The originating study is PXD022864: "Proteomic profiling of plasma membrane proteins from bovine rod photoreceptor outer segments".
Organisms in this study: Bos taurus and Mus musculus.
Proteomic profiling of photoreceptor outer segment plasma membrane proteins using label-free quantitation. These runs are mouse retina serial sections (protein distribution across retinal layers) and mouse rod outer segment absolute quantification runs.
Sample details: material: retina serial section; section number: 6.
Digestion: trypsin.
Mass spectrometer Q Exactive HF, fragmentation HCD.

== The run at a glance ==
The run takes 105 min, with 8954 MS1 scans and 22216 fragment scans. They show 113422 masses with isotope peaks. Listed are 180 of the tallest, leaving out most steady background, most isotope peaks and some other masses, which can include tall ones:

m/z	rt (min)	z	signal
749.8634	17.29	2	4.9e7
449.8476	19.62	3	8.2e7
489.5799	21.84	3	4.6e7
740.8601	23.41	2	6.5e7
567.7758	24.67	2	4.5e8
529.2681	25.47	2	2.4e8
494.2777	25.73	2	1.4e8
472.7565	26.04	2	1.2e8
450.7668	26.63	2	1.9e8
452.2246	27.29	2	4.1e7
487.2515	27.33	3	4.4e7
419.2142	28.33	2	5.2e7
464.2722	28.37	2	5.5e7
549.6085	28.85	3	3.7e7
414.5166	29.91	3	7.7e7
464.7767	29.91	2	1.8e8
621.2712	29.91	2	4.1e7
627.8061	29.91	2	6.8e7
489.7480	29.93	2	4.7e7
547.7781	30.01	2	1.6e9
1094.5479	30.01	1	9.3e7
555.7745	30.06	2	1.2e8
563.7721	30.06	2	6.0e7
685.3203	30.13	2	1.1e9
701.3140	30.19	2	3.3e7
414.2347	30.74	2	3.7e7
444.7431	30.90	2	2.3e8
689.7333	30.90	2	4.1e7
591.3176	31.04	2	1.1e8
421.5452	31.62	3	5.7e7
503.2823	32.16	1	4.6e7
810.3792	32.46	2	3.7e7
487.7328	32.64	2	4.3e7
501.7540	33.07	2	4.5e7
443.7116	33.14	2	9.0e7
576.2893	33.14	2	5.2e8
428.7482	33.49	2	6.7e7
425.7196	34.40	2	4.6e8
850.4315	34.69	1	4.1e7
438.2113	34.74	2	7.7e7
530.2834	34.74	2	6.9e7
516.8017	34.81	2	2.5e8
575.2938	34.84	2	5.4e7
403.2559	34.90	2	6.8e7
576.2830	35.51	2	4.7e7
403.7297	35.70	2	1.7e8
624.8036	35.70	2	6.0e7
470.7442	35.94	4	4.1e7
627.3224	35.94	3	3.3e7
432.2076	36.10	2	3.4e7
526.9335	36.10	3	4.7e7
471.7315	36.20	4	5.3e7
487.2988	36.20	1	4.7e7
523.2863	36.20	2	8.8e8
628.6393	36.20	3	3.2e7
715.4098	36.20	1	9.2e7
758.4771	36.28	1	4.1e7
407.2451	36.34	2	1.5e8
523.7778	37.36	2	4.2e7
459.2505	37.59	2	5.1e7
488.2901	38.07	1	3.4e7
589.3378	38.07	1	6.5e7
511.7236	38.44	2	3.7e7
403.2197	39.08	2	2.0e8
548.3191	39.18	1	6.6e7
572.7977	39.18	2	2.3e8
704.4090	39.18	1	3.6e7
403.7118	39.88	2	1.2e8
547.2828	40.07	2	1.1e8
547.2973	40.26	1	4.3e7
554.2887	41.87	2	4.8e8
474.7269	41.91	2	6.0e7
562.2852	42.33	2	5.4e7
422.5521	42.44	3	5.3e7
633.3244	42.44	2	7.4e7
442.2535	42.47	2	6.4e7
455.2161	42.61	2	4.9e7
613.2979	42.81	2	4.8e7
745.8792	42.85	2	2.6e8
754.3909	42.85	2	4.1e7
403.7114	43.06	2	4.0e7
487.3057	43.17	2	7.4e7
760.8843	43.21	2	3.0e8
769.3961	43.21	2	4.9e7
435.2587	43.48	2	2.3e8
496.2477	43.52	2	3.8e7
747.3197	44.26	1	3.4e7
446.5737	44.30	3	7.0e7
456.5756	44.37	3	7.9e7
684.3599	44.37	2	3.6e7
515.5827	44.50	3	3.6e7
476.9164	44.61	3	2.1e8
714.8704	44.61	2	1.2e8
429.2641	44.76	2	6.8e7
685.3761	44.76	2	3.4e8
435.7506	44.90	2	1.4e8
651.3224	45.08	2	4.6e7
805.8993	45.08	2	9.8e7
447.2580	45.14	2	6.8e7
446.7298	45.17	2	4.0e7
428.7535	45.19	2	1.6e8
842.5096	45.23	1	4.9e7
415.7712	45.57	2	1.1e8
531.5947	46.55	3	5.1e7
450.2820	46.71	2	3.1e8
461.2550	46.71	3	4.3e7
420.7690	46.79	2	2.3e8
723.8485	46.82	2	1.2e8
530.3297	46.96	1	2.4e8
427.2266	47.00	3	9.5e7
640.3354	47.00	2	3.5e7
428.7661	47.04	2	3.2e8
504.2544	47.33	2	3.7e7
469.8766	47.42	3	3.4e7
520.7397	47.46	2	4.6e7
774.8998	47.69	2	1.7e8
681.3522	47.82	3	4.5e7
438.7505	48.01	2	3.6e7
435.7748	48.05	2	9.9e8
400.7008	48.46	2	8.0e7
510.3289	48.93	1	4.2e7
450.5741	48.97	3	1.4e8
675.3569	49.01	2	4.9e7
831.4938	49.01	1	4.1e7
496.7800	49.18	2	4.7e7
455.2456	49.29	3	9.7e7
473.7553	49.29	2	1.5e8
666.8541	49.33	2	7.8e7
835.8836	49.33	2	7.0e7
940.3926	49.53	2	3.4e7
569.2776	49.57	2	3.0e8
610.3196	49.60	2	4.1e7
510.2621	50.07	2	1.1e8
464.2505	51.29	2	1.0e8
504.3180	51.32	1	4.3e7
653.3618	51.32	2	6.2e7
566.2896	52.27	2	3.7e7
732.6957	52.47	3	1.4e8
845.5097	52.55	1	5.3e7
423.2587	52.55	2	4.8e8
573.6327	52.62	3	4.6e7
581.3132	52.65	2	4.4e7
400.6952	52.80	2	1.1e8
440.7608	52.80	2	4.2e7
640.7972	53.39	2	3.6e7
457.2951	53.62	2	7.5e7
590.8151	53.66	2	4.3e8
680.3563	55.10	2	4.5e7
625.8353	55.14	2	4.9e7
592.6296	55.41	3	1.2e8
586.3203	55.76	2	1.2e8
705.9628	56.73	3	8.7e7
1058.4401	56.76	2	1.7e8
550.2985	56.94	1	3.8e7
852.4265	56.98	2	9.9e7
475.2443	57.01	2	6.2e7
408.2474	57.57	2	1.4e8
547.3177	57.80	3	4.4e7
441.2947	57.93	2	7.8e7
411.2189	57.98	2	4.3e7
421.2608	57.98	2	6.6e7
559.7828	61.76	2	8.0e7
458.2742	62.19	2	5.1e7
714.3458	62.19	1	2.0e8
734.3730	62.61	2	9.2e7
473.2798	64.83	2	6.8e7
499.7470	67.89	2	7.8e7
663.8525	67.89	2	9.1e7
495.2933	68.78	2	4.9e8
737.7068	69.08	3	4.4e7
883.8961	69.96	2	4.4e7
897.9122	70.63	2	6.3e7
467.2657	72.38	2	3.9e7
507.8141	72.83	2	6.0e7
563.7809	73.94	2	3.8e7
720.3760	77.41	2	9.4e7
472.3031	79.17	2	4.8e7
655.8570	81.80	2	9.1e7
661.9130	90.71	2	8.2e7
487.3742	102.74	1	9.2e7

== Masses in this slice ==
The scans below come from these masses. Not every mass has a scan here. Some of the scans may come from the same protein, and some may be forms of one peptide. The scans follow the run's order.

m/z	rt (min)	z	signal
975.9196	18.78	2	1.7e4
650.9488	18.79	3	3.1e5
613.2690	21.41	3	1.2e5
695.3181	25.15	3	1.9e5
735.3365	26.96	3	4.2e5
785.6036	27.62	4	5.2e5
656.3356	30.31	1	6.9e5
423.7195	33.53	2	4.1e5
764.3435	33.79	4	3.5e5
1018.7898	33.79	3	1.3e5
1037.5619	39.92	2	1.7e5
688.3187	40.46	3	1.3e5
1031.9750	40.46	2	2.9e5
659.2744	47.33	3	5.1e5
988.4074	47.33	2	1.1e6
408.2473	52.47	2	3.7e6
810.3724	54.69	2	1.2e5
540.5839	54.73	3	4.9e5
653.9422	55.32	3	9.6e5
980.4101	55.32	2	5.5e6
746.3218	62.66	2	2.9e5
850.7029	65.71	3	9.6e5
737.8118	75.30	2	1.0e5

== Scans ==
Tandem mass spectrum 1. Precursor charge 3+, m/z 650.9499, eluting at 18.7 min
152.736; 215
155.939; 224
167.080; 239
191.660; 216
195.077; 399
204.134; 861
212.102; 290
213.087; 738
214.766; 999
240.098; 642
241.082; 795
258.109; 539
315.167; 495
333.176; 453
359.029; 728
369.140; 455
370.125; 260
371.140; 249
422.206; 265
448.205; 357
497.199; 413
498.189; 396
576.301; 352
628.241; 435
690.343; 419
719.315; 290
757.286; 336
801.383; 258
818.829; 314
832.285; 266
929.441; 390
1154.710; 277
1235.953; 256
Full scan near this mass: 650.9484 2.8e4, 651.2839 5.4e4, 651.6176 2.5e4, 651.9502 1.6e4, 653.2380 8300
Best match: QEEQMETEQQNKDEGK (90%)
Protein: PC4 and SFRS1-interacting protein (Psip1, Q99JF8)
Peak assignments: 204.134 = y2; 241.082 = b2-NH3; 240.098 = b2-H2O; 258.109 = b2; 315.167 = y3-H2O; 369.140 = b3-H2O; 333.176 = y3; 628.241 = b5-H2O; 690.343 = y6; 497.199 = b4-H2O; 498.189 = b4-NH3; 929.441 = y8-NH3; 448.205 = y4; 576.301 = y5; 757.286 = b6-H2O; 370.125 = b3-NH3; 801.383 = y7-NH3

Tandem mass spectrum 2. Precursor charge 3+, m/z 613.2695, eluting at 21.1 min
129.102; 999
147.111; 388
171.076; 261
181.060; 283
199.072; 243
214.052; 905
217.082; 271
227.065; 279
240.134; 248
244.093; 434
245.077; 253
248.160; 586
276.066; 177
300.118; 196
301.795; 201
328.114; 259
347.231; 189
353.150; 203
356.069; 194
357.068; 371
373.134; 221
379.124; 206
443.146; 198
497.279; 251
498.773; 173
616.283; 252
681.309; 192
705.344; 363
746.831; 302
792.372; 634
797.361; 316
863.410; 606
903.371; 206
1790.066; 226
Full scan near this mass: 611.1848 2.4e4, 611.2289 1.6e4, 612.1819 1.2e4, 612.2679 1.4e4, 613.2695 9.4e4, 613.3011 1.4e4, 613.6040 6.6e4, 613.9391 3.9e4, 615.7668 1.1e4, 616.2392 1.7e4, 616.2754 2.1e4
Best match: EDTDQEEKASNEDVTK (99%)
Protein: PC4 and SFRS1-interacting protein (Psip1, Q99JF8)
Peak assignments: 129.102 = y1-H2O; 792.372 = y7; 863.410 = y8; 248.160 = y2; 244.093 = internal DQ; 147.111 = y1; 705.344 = y6; 797.361 = y14 2+; 746.831 = y13 2+; 227.065 = b2-H2O; 217.082 = a2; 328.114 = b3-H2O; 245.077 = b2; 616.283 = y11-H2O 2+; 373.134 = internal DQE; 443.146 = b4-H2O; 347.231 = y3

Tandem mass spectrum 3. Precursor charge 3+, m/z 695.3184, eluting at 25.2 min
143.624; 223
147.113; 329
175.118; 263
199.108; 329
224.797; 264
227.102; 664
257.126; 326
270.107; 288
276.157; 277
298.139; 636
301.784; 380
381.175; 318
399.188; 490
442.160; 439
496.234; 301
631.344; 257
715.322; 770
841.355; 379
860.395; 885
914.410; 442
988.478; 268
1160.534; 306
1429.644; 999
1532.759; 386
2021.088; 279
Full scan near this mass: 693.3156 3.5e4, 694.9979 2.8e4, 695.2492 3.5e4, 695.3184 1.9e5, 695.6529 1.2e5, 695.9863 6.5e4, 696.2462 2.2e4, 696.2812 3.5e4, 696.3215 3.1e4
Best match: GAQPEATPGDGDKPEETQEK (90%)
Protein: Neutral alpha-glucosidase AB (Ganab, Q8BHN3)
Peak assignments: 1429.644 = y13; 860.395 = y7; 715.322 = y13 2+; 227.102 = internal PE; 298.139 = internal PEA; 399.188 = internal PEAT; 914.410 = y17 2+; 199.108 = internal TP; 147.113 = y1; 257.126 = b3; 1160.534 = y10; 496.234 = internal PEATP; 270.107 = internal PGD; 276.157 = y2; 988.478 = y8

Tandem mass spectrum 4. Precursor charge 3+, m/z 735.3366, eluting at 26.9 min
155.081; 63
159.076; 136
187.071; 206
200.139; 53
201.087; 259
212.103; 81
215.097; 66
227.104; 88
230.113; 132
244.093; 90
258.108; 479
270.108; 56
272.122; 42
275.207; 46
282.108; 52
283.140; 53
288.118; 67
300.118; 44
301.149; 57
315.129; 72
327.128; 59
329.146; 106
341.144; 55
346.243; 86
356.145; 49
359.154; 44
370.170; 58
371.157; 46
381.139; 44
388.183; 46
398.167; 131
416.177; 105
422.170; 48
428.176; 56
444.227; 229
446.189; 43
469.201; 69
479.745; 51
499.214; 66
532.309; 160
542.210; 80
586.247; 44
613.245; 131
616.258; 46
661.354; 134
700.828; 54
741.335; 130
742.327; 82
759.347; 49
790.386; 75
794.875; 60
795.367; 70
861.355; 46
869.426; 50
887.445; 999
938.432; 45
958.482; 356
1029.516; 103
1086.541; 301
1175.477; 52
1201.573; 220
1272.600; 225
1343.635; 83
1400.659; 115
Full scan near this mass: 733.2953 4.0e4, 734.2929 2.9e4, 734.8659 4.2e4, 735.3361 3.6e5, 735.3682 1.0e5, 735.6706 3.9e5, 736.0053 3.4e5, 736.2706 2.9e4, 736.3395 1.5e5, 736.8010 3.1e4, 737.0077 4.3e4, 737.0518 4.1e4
Best match: AGEASAESTGAADGAAPEEGEAKK (99%)
Protein: Brain acid soluble protein 1 (Basp1, Q91XV3)
Peak assignments: 887.445 = y8; 258.108 = b3; 958.482 = y9; 1086.541 = y11; 201.087 = internal EA; 444.227 = y8 2+; 1272.600 = y13; 1201.573 = y12; 187.071 = internal GE; 532.309 = y5; 159.076 = internal AS; 661.354 = y6; 230.113 = a3; 398.167 = b5-H2O; 613.245 = internal PEEGEA; 1400.659 = y15; 329.146 = b4; 416.177 = b5; 1029.516 = y10; 244.093 = internal ADG; 227.104 = internal PE; 346.243 = y3; 1343.635 = y14; 542.210 = internal PEEGE; 790.386 = y7; 315.129 = internal GAAD; 469.201 = b6-H2O; 288.118 = internal EAS; 794.875 = y17 2+; 301.149 = a4; 270.108 = internal EAS-H2O; 700.828 = y15 2+; 200.139 = internal AK; 1175.477 = b14; 479.745 = y9 2+; 869.426 = y8-H2O; 356.145 = internal PEE; 861.355 = b10; 616.258 = b7; 275.207 = y2; 388.183 = a5; 938.432 = y20 2+; 359.154 = internal EASA

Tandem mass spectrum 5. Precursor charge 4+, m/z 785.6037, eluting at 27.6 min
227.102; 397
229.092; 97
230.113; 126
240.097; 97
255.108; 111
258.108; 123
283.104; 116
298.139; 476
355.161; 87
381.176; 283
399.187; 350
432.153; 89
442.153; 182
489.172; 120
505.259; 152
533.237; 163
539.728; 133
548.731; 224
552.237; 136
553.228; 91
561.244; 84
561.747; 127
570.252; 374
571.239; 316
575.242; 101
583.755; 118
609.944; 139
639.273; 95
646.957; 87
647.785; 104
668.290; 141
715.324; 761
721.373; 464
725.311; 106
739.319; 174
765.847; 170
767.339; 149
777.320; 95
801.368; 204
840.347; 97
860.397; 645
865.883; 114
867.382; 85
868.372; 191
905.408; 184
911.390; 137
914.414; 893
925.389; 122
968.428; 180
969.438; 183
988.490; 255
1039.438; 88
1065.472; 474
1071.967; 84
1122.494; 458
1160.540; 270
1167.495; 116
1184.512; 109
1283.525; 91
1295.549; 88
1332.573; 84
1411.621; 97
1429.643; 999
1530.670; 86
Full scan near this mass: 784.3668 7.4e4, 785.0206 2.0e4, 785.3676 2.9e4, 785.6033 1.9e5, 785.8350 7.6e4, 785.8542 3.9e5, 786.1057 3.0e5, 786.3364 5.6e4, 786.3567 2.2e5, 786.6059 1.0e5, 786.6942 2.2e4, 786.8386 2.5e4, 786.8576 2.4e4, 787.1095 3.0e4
Against scan 3, the neutral mass is about 1055.45 Da heavier. Shared peaks include that scan's y7, y8, y10, y13, y13 2+ and y17 2+.
Best match: QESKDPAEGNGAQPEATPGDGDKPEETQEK (90%)
Protein: Neutral alpha-glucosidase AB (Ganab, Q8BHN3)
Peak assignments: 1429.643 = y13; 914.414 = y17 2+; 715.324 = y13 2+; 860.397 = y7; 298.139 = internal PAE; 227.102 = internal PE; 570.252 = b5-H2O; 399.187 = internal PEAT; 571.239 = b5-NH3; 1160.540 = y10; 988.490 = y8; 548.731 = b11-NH3 2+; 801.368 = y15 2+; 868.372 = b8-NH3; 905.408 = y17-H2O 2+; 969.438 = y18-H2O 2+; 442.153 = internal PGDGD; 739.319 = b7-NH3; 765.847 = y14 2+; 505.259 = y4; 668.290 = b6-NH3; 609.944 = y17 3+; 230.113 = a2; 258.108 = b2; 925.389 = b9-NH3; 583.755 = b12-H2O 2+; 1167.495 = b12-NH3; 865.883 = y16 2+; 1184.512 = b12; 647.785 = b13-H2O 2+; 1411.621 = y13-H2O; 240.097 = b2-H2O; 229.092 = internal GNG; 1039.438 = b10-NH3; 1295.549 = b13-NH3; 355.161 = internal QPE; 867.382 = b8-H2O

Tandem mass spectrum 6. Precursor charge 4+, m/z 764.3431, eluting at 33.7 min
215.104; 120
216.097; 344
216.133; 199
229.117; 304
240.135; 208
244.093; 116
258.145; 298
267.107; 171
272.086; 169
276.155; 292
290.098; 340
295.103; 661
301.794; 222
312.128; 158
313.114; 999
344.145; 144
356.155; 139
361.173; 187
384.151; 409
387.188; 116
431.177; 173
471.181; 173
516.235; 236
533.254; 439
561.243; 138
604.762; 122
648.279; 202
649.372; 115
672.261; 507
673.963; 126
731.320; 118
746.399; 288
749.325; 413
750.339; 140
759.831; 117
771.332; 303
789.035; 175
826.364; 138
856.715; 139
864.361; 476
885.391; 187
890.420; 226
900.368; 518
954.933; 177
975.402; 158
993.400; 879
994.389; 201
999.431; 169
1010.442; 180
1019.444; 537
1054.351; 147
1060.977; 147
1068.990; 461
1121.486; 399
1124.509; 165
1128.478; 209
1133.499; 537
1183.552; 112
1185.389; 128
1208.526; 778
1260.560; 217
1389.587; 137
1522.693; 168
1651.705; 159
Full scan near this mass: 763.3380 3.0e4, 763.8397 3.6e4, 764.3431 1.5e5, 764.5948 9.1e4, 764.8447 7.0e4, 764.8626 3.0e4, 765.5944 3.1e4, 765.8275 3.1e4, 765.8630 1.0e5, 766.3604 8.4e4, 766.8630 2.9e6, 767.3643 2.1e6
Best match: QSNASSDVEVEEKETNVSKEDTDQEEK (99%)
Protein: PC4 and SFRS1-interacting protein (Psip1, Q99JF8)
Peak assignments: 313.114 = b3-NH3; 993.400 = y8; 1208.526 = y10; 1019.444 = y17 2+; 1133.499 = y19 2+; 900.368 = b9-H2O; 672.261 = b7-H2O; 864.361 = y7; 1068.990 = y18 2+; 533.254 = y4; 749.325 = y6; 384.151 = b4-NH3; 1121.486 = y9; 216.097 = b2; 290.098 = internal SSD; 229.117 = internal VE; 771.332 = b8-H2O; 258.145 = y2-H2O; 276.155 = y2; 516.235 = y4-NH3; 890.420 = y15 2+; 1128.478 = b11-H2O; 648.279 = y5; 216.133 = internal SK; 885.391 = y23 3+; 1010.442 = y17-H2O 2+; 954.933 = y16 2+; 789.035 = y20 3+; 471.181 = b5-NH3; 431.177 = internal SDVE; 272.086 = internal SSD-H2O; 999.431 = b10-H2O; 1522.693 = y13; 1124.509 = y19-H2O 2+; 1651.705 = y14; 975.402 = y8-H2O; 312.128 = b3-H2O; 344.145 = internal DVE; 826.364 = y14 2+; 561.243 = y9 2+; 604.762 = y10 2+; 215.104 = internal DV; 731.320 = y6-H2O; 759.831 = p-H2O 4+; 387.188 = y3-H2O; 244.093 = internal DQ

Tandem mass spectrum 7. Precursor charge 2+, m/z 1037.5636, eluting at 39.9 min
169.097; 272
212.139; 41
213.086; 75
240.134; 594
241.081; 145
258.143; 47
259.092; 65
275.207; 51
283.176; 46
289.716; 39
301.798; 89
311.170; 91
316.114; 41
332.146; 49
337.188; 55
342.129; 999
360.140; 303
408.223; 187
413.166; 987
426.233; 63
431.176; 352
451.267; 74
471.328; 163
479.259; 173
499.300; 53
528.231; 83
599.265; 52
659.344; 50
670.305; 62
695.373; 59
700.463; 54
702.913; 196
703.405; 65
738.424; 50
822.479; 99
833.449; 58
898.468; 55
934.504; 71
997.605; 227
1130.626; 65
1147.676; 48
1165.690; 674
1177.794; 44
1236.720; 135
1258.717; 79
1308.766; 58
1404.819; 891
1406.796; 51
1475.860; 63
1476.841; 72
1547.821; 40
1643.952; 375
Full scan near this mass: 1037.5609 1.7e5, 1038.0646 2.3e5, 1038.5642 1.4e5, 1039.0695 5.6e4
Best match: (+42.01)-SETAPAAPAAAPPAEKTPVKK (90%)
Protein: Histone H1.2 (H1-2, P02253, Bos taurus)
Peak assignments: 342.129 = b3-H2O; 413.166 = b4-H2O; 1404.819 = y14; 1165.690 = y11; 240.134 = internal APA; 1643.952 = y17; 431.176 = b4; 360.140 = b3; 169.097 = internal AP; 997.605 = y9; 702.913 = y14 2+; 408.223 = internal PAAPA; 479.259 = internal PAAPAA; 471.328 = y4; 241.081 = b2-H2O; 1236.720 = y12; 822.479 = y17 2+; 311.170 = internal APAA; 528.231 = b5; 259.092 = b2; 426.233 = internal PAEK; 1475.860 = y15; 670.305 = b7; 337.188 = internal PAAP; 700.463 = y6; 599.265 = b6; 275.207 = y2; 738.424 = y15 2+; 332.146 = a3; 1147.676 = y11-H2O; 258.143 = internal EK

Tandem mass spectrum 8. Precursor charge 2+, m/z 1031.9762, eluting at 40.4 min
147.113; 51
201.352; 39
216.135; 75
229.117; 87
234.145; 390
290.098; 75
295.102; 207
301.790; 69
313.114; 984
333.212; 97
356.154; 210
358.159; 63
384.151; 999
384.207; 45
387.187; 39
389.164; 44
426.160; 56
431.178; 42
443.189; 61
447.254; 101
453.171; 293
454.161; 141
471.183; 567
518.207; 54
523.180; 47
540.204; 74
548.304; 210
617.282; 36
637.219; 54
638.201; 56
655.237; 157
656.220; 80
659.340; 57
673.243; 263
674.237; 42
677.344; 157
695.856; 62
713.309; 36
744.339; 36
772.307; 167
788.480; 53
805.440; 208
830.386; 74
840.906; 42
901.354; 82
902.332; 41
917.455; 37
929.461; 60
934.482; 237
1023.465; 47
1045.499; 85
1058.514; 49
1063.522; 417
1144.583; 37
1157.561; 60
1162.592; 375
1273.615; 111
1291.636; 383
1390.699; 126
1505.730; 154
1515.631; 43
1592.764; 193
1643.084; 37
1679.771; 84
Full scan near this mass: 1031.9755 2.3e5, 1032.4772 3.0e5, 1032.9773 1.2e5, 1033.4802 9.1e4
Best match: (-17.03)-QSNASSDVEVEEKETNVSK (99%)
Protein: PC4 and SFRS1-interacting protein (Psip1, Q99JF8)
Peak assignments: 384.151 = b4; 313.114 = b3; 471.183 = b5; 1063.522 = y9; 234.145 = y2; 1291.636 = y11; 1162.592 = y10; 453.171 = b5-H2O; 673.243 = b7; 934.482 = y8; 356.154 = a4; 548.304 = y5; 805.440 = y7; 295.102 = b3-H2O; 1592.764 = y14; 772.307 = b8; 655.237 = b7-H2O; 677.344 = y6; 1505.730 = y13; 454.161 = b5-NH3; 1390.699 = y12; 1273.615 = y11-H2O; 447.254 = y4; 333.212 = y3; 229.117 = internal VE; 901.354 = b9; 656.220 = b7-NH3; 290.098 = internal SSD; 216.135 = y2-H2O; 540.204 = b6-H2O; 358.159 = internal EVE; 695.856 = y12 2+; 443.189 = a5; 659.340 = y6-H2O; 147.113 = y1; 1023.465 = p-NH3 2+; 389.164 = internal SSDV; 1515.631 = b14; 431.178 = internal SDVE; 387.187 = internal EEK; 917.455 = y8-NH3; 1144.583 = y10-H2O

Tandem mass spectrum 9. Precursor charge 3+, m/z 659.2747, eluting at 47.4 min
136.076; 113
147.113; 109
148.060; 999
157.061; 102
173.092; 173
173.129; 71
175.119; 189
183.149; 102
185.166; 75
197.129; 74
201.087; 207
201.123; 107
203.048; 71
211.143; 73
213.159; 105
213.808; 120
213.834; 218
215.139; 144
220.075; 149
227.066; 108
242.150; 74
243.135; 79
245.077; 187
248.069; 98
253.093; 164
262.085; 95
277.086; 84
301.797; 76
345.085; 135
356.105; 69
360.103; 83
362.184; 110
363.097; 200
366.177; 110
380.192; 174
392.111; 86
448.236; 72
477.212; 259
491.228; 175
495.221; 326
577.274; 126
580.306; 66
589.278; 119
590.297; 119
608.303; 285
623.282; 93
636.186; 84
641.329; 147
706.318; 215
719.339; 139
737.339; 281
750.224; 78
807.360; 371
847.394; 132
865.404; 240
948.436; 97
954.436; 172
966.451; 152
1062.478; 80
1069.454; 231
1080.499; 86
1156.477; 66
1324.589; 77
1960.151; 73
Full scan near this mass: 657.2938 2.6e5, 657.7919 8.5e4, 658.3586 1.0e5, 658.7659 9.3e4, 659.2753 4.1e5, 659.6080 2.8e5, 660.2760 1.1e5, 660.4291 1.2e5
Best match: EIHDLEQTNM(+15.99)EDEDIE (99%)
Protein: Phosducin (Pdc, Q9QW08)
Peak assignments: 148.060 = y1; 495.221 = b4; 608.303 = b5; 737.339 = b6; 477.212 = b4-H2O; 865.404 = b7; 380.192 = b3; 966.451 = b8; 215.139 = a2; 719.339 = b6-H2O; 847.394 = b7-H2O; 590.297 = b5-H2O; 366.177 = internal IHD; 362.184 = b3-H2O; 948.436 = b8-H2O; 1080.499 = b9; 392.111 = internal M(+15.99)ED; 360.103 = internal DED; 1062.478 = b9-H2O; 243.135 = b2; 580.306 = a5

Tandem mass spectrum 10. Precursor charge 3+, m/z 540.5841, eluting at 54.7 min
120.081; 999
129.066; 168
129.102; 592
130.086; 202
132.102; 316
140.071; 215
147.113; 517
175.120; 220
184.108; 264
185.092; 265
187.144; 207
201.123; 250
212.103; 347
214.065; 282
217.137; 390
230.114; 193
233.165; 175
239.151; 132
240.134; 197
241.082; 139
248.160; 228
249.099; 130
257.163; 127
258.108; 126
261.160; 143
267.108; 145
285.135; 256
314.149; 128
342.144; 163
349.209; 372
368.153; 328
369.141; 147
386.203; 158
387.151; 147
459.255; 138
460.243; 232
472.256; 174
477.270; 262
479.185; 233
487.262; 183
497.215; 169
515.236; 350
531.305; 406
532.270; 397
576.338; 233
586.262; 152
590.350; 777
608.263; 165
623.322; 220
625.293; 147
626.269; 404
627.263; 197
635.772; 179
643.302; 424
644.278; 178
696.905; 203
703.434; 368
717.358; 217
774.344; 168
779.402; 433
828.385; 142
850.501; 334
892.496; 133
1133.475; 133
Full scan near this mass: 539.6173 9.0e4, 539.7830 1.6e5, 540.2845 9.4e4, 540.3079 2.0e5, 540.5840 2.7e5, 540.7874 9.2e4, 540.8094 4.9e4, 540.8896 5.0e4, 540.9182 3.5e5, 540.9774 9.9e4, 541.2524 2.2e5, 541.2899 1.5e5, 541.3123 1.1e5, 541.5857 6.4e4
Best match: KQEEQMETEHFAL (99%)
Protein: a variant or close relative of PC4 and SFRS1-interacting protein (Psip1, Q99JF8)
Peak assignments: 120.081 = b2-H2O 2+; 643.302 = b5; 626.269 = b5-NH3; 132.102 = y1; 185.092 = b3-NH3 2+; 717.358 = y6; 240.134 = b2-NH3; 627.263 = b10-NH3 2+; 487.262 = y4; 635.772 = b10 2+; 774.344 = b6; 386.203 = b3; 369.141 = internal QEE-H2O; 625.293 = b5-H2O; 387.151 = internal QEE; 828.385 = y7-H2O; 1133.475 = b9; 239.151 = b2-H2O; 257.163 = b2

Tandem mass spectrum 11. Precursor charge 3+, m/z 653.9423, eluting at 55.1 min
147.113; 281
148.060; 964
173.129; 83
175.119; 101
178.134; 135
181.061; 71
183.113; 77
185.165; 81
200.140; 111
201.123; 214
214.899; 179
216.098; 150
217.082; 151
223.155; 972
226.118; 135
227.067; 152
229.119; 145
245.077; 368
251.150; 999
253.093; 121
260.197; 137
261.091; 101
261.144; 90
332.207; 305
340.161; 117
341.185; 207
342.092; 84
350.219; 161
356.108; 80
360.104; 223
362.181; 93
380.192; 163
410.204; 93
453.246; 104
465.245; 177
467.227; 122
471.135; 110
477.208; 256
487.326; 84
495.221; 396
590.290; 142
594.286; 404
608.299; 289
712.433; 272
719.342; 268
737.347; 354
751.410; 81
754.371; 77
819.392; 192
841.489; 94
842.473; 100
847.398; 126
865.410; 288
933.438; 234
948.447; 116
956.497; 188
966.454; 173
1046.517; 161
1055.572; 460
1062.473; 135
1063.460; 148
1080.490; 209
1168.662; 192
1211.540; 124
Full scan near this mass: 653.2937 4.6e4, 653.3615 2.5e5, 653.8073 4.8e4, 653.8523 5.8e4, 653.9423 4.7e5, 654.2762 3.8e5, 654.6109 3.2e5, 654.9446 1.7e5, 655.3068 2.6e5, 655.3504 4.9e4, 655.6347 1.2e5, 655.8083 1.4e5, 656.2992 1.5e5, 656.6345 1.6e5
Relative to scan 9, this peptide measures about 16.00 Da lighter. Recurring here: scan 9's b3, b4, b5, b6, b7, b8, b9 and y1.
Best match: EIHDLEQTNMEDEDIE (99%)
Protein: Phosducin (Pdc, Q9QW08)
Peak assignments: 148.060 = y1; 495.221 = b4; 737.347 = b6; 608.299 = b5; 865.410 = b7; 719.342 = b6-H2O; 477.208 = b4-H2O; 360.104 = internal DED; 1080.490 = b9; 966.454 = b8; 380.192 = b3; 1063.460 = b9-NH3; 590.290 = b5-H2O; 1062.473 = b9-H2O; 847.398 = b7-H2O; 1211.540 = b10; 467.227 = a4; 948.447 = b8-H2O; 362.181 = b3-H2O; 261.144 = y2; 342.092 = internal DED-H2O
Another precursor seems to contribute: HLVDEPQNLIK, 2+, precursor 653.36. Ions: 147.113 = y1; 251.150 = b2; 260.197 = y2; 350.219 = b3; 465.245 = b4; 487.326 = y4; 594.286 = b5; 712.433 = y6; 933.438 = b8; 1055.572 = y9; 1168.662 = y10

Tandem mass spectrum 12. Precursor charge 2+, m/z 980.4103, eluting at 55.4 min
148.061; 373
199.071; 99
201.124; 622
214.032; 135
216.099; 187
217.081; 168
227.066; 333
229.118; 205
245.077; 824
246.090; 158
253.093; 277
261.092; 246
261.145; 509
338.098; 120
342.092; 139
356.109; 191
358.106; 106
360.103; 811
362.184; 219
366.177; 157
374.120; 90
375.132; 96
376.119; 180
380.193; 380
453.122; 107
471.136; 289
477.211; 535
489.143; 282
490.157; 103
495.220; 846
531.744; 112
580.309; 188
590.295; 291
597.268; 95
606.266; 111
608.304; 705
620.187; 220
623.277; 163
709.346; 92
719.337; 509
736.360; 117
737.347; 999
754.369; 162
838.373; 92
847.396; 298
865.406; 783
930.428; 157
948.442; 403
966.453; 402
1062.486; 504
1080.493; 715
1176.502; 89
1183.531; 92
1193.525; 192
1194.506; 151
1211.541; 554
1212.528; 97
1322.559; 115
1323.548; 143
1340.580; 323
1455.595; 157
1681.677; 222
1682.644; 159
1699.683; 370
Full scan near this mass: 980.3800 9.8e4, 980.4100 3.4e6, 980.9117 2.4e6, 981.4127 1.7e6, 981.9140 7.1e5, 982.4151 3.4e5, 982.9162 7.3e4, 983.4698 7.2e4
Same neutral mass as scan 11, at another charge and at about the same time. Recurring here: that scan's b5, b6, b7, b8, b9, b10, y1 and y2.
Best match: EIHDLEQTNMEDEDIE (99%)
Protein: Phosducin (Pdc, Q9QW08)
Peak assignments: 737.347 = b6; 495.220 = b4; 245.077 = internal ED; 360.103 = internal DED; 865.406 = b7; 1080.493 = b9; 608.304 = b5; 201.124 = internal DL-CO; 1211.541 = b10; 477.211 = b4-H2O; 261.145 = y2; 719.337 = b6-H2O; 1062.486 = b9-H2O; 948.442 = b8-H2O; 966.453 = b8; 380.193 = b3; 148.061 = y1; 1699.683 = b14; 227.066 = internal ED-H2O; 1340.580 = b11; 847.396 = b7-H2O; 590.295 = b5-H2O; 489.143 = internal EDED; 253.093 = internal HD; 261.092 = internal ME; 1681.677 = b14-H2O; 362.184 = b3-H2O; 229.118 = internal DL; 1193.525 = b10-H2O; 356.109 = internal EDE-H2O; 580.309 = a5; 216.099 = internal TN; 376.119 = internal MED; 217.081 = internal ED-CO; 1682.644 = b14-NH3; 246.090 = internal NM; 1455.595 = b12; 366.177 = internal IHD; 1194.506 = b10-NH3; 1323.548 = b11-NH3; 342.092 = internal DED-H2O; 1322.559 = b11-H2O; 531.744 = b9-H2O 2+; 606.266 = b10 2+; 358.106 = internal MED-H2O; 490.157 = internal NMED; 375.132 = internal NME; 597.268 = b10-H2O 2+; 374.120 = internal EDE

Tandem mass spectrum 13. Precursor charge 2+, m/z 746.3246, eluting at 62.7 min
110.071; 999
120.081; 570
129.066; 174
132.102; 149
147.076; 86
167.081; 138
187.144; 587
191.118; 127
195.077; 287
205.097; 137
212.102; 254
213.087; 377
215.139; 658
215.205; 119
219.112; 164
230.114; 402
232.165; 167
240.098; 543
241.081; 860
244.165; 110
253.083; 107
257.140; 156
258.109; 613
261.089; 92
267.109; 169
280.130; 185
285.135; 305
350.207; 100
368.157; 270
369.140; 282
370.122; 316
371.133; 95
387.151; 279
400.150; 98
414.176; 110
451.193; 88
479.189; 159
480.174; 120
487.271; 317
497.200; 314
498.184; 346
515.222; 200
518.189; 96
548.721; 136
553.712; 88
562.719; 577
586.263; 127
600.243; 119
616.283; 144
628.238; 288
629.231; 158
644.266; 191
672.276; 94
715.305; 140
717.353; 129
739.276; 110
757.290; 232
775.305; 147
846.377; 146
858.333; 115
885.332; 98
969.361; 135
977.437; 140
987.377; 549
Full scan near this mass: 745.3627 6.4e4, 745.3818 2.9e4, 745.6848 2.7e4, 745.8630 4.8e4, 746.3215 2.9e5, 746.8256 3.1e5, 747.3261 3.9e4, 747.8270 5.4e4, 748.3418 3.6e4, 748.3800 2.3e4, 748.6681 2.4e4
Compared with scan 10, the neutral mass is about 128.10 Da lighter. Recurring here: scan 10's y1, y4 and y6. Shifted by that mass: that scan's b3 to 258.109 (b2 here).
Best match: QEEQMETEHFAL (99%)
Protein: a variant or close relative of PC4 and SFRS1-interacting protein (Psip1, Q99JF8)
Peak assignments: 110.071 = Imm-H; 241.081 = b2-NH3; 258.109 = b2; 562.719 = b9-H2O 2+; 120.081 = Imm-F; 987.377 = b8-H2O; 240.098 = b2-H2O; 230.114 = a2; 498.184 = b4-NH3; 487.271 = y4; 370.122 = b3-NH3; 497.200 = b4-H2O; 285.135 = internal HF; 628.238 = b5-H2O; 369.140 = b3-H2O; 387.151 = b3; 368.157 = internal TEH; 757.290 = b6-H2O; 515.222 = internal TEHF; 267.109 = internal EH; 219.112 = internal FA; 629.231 = b5-NH3; 257.140 = internal HF-CO; 132.102 = y1; 775.305 = b6; 977.437 = y8; 717.353 = y6; 191.118 = internal FA-CO; 858.333 = b7-H2O; 414.176 = internal EHF; 350.207 = y3; 518.189 = internal EEQM; 672.276 = b11-NH3 2+; 261.089 = internal ME

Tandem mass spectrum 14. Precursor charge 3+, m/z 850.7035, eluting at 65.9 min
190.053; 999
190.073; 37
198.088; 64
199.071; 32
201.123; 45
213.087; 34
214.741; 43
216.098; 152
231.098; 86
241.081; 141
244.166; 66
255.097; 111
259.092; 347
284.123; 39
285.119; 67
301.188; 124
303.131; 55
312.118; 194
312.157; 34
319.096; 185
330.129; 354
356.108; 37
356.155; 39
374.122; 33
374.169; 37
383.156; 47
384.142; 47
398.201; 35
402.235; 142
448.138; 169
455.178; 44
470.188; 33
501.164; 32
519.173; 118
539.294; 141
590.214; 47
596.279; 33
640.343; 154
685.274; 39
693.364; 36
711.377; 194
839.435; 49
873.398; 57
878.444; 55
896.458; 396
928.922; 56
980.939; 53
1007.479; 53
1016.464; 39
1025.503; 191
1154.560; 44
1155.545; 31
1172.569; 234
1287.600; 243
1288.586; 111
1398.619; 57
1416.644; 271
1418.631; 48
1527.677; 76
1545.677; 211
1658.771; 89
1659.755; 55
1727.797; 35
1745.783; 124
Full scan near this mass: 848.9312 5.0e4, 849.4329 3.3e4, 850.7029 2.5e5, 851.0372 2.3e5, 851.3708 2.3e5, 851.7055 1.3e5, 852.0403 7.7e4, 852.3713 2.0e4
Best match: (+42.01)-M(+15.99)EEAASQSLEEDFEGQATHTGPK (99%)
Protein: Phosducin (Pdc, Q9QW08)
Peak assignments: 190.053 = b1; 896.458 = y9; 330.129 = internal EEA; 259.092 = internal EE; 1416.644 = y13; 1287.600 = y12; 1172.569 = y11; 1545.677 = y14; 312.118 = internal EEA-H2O; 711.377 = y7; 1025.503 = y10; 319.096 = b2; 448.138 = b3; 640.343 = y6; 216.098 = internal SQ; 402.235 = y4; 241.081 = internal EE-H2O; 539.294 = y5; 301.188 = y3; 1745.783 = y16; 519.173 = b4; 255.097 = b2-CH4SO; 1658.771 = y15; 231.098 = internal EE-CO; 1527.677 = y14-H2O; 285.119 = internal SQS-H2O; 244.166 = y2; 198.088 = internal SQ-H2O; 1398.619 = y13-H2O; 873.398 = y16 2+; 928.922 = y17-NH3 2+; 878.444 = y9-H2O; 303.131 = internal SQS; 1007.479 = y10-H2O; 980.939 = y18 2+; 839.435 = y8; 384.142 = b3-CH4SO; 590.214 = b5; 201.123 = internal SL; 455.178 = b4-CH4SO; 1154.560 = y11-H2O; 1016.464 = y19 2+; 374.169 = internal ASQS; 356.108 = internal EED-H2O; 693.364 = y7-H2O; 1727.797 = y16-H2O; 312.157 = y6-NH3 2+; 374.122 = internal EED; 501.164 = b4-H2O; 1155.545 = y11-NH3

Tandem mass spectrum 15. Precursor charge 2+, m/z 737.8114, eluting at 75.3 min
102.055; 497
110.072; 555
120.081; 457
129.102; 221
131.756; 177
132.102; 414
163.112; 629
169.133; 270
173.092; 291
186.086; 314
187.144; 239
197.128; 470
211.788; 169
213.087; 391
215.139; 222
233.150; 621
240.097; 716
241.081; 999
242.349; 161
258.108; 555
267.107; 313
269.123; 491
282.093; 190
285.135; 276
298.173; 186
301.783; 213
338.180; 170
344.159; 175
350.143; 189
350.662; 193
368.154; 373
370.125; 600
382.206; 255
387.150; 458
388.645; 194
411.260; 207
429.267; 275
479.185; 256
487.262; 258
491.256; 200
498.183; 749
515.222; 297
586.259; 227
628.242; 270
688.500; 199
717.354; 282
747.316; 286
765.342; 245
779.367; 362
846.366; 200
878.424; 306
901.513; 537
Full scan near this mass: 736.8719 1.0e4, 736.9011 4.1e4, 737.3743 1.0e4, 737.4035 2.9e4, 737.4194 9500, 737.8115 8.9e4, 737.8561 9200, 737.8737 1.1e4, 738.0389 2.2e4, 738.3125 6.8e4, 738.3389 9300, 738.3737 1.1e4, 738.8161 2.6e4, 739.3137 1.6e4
Compared with scan 13, the neutral mass is about 17.03 Da lighter. Shared peaks include scan 13's y1, y4 and y6. Shifted by that mass: that scan's b2 to 241.081, b3 to 370.125.
Best match: (-17.03)-QEEQMETEHFAL (99%)
Protein: a variant or close relative of PC4 and SFRS1-interacting protein (Psip1, Q99JF8)
Peak assignments: 241.081 = b2; 498.183 = b4; 370.125 = b3; 110.072 = Imm-H; 102.055 = Imm-E; 387.150 = internal EEQ; 120.081 = Imm-F; 132.102 = y1; 213.087 = a2; 368.154 = internal TEH; 515.222 = internal TEHF; 717.354 = y6; 487.262 = y4; 350.143 = internal TEH-H2O

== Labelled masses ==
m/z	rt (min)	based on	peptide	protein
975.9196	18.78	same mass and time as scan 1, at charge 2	QEEQMETEQQNKDEGK	Psip1
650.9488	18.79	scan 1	QEEQMETEQQNKDEGK	Psip1
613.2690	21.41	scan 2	EDTDQEEKASNEDVTK	Psip1
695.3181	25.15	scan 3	GAQPEATPGDGDKPEETQEK	Ganab
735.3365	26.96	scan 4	AGEASAESTGAADGAAPEEGEAKK	Basp1
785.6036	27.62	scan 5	QESKDPAEGNGAQPEATPGDGDKPEETQEK	Ganab
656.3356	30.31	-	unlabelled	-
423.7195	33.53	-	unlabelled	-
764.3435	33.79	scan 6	QSNASSDVEVEEKETNVSKEDTDQEEK	Psip1
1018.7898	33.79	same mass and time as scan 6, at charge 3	QSNASSDVEVEEKETNVSKEDTDQEEK	Psip1
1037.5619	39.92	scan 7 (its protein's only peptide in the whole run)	(+42.01)-SETAPAAPAAAPPAEKTPVKK	H1-2 (rests on one peptide)
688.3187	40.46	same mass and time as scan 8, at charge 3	(-17.03)-QSNASSDVEVEEKETNVSK	Psip1
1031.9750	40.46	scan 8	(-17.03)-QSNASSDVEVEEKETNVSK	Psip1
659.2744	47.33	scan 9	EIHDLEQTNM(+15.99)EDEDIE	Pdc
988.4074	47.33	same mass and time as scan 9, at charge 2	EIHDLEQTNM(+15.99)EDEDIE	Pdc
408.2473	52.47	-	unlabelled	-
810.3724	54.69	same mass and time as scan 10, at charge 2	KQEEQMETEHFAL	a variant or close relative of Psip1
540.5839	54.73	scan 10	KQEEQMETEHFAL	a variant or close relative of Psip1
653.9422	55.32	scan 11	EIHDLEQTNMEDEDIE	Pdc
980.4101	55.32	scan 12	EIHDLEQTNMEDEDIE	Pdc
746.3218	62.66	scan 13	QEEQMETEHFAL	a variant or close relative of Psip1
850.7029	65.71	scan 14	(+42.01)-M(+15.99)EEAASQSLEEDFEGQATHTGPK	Pdc
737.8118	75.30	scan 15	(-17.03)-QEEQMETEHFAL	a variant or close relative of Psip1

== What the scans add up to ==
- Scans 1, 2, 6, 8, 10, 13 and 15: 6 peptides of PC4 and SFRS1-interacting protein (Psip1, Q99JF8) or of its close relatives.
- Scans 3 and 5: 2 peptides of Neutral alpha-glucosidase AB (Ganab, Q8BHN3). These scans cover residues 188-217 of its 944 residues.
- Scans 9, 11, 12 and 14: 2 peptides of Phosducin (Pdc, Q9QW08). These scans cover residues 1-23 and 229-244 of its 244 residues.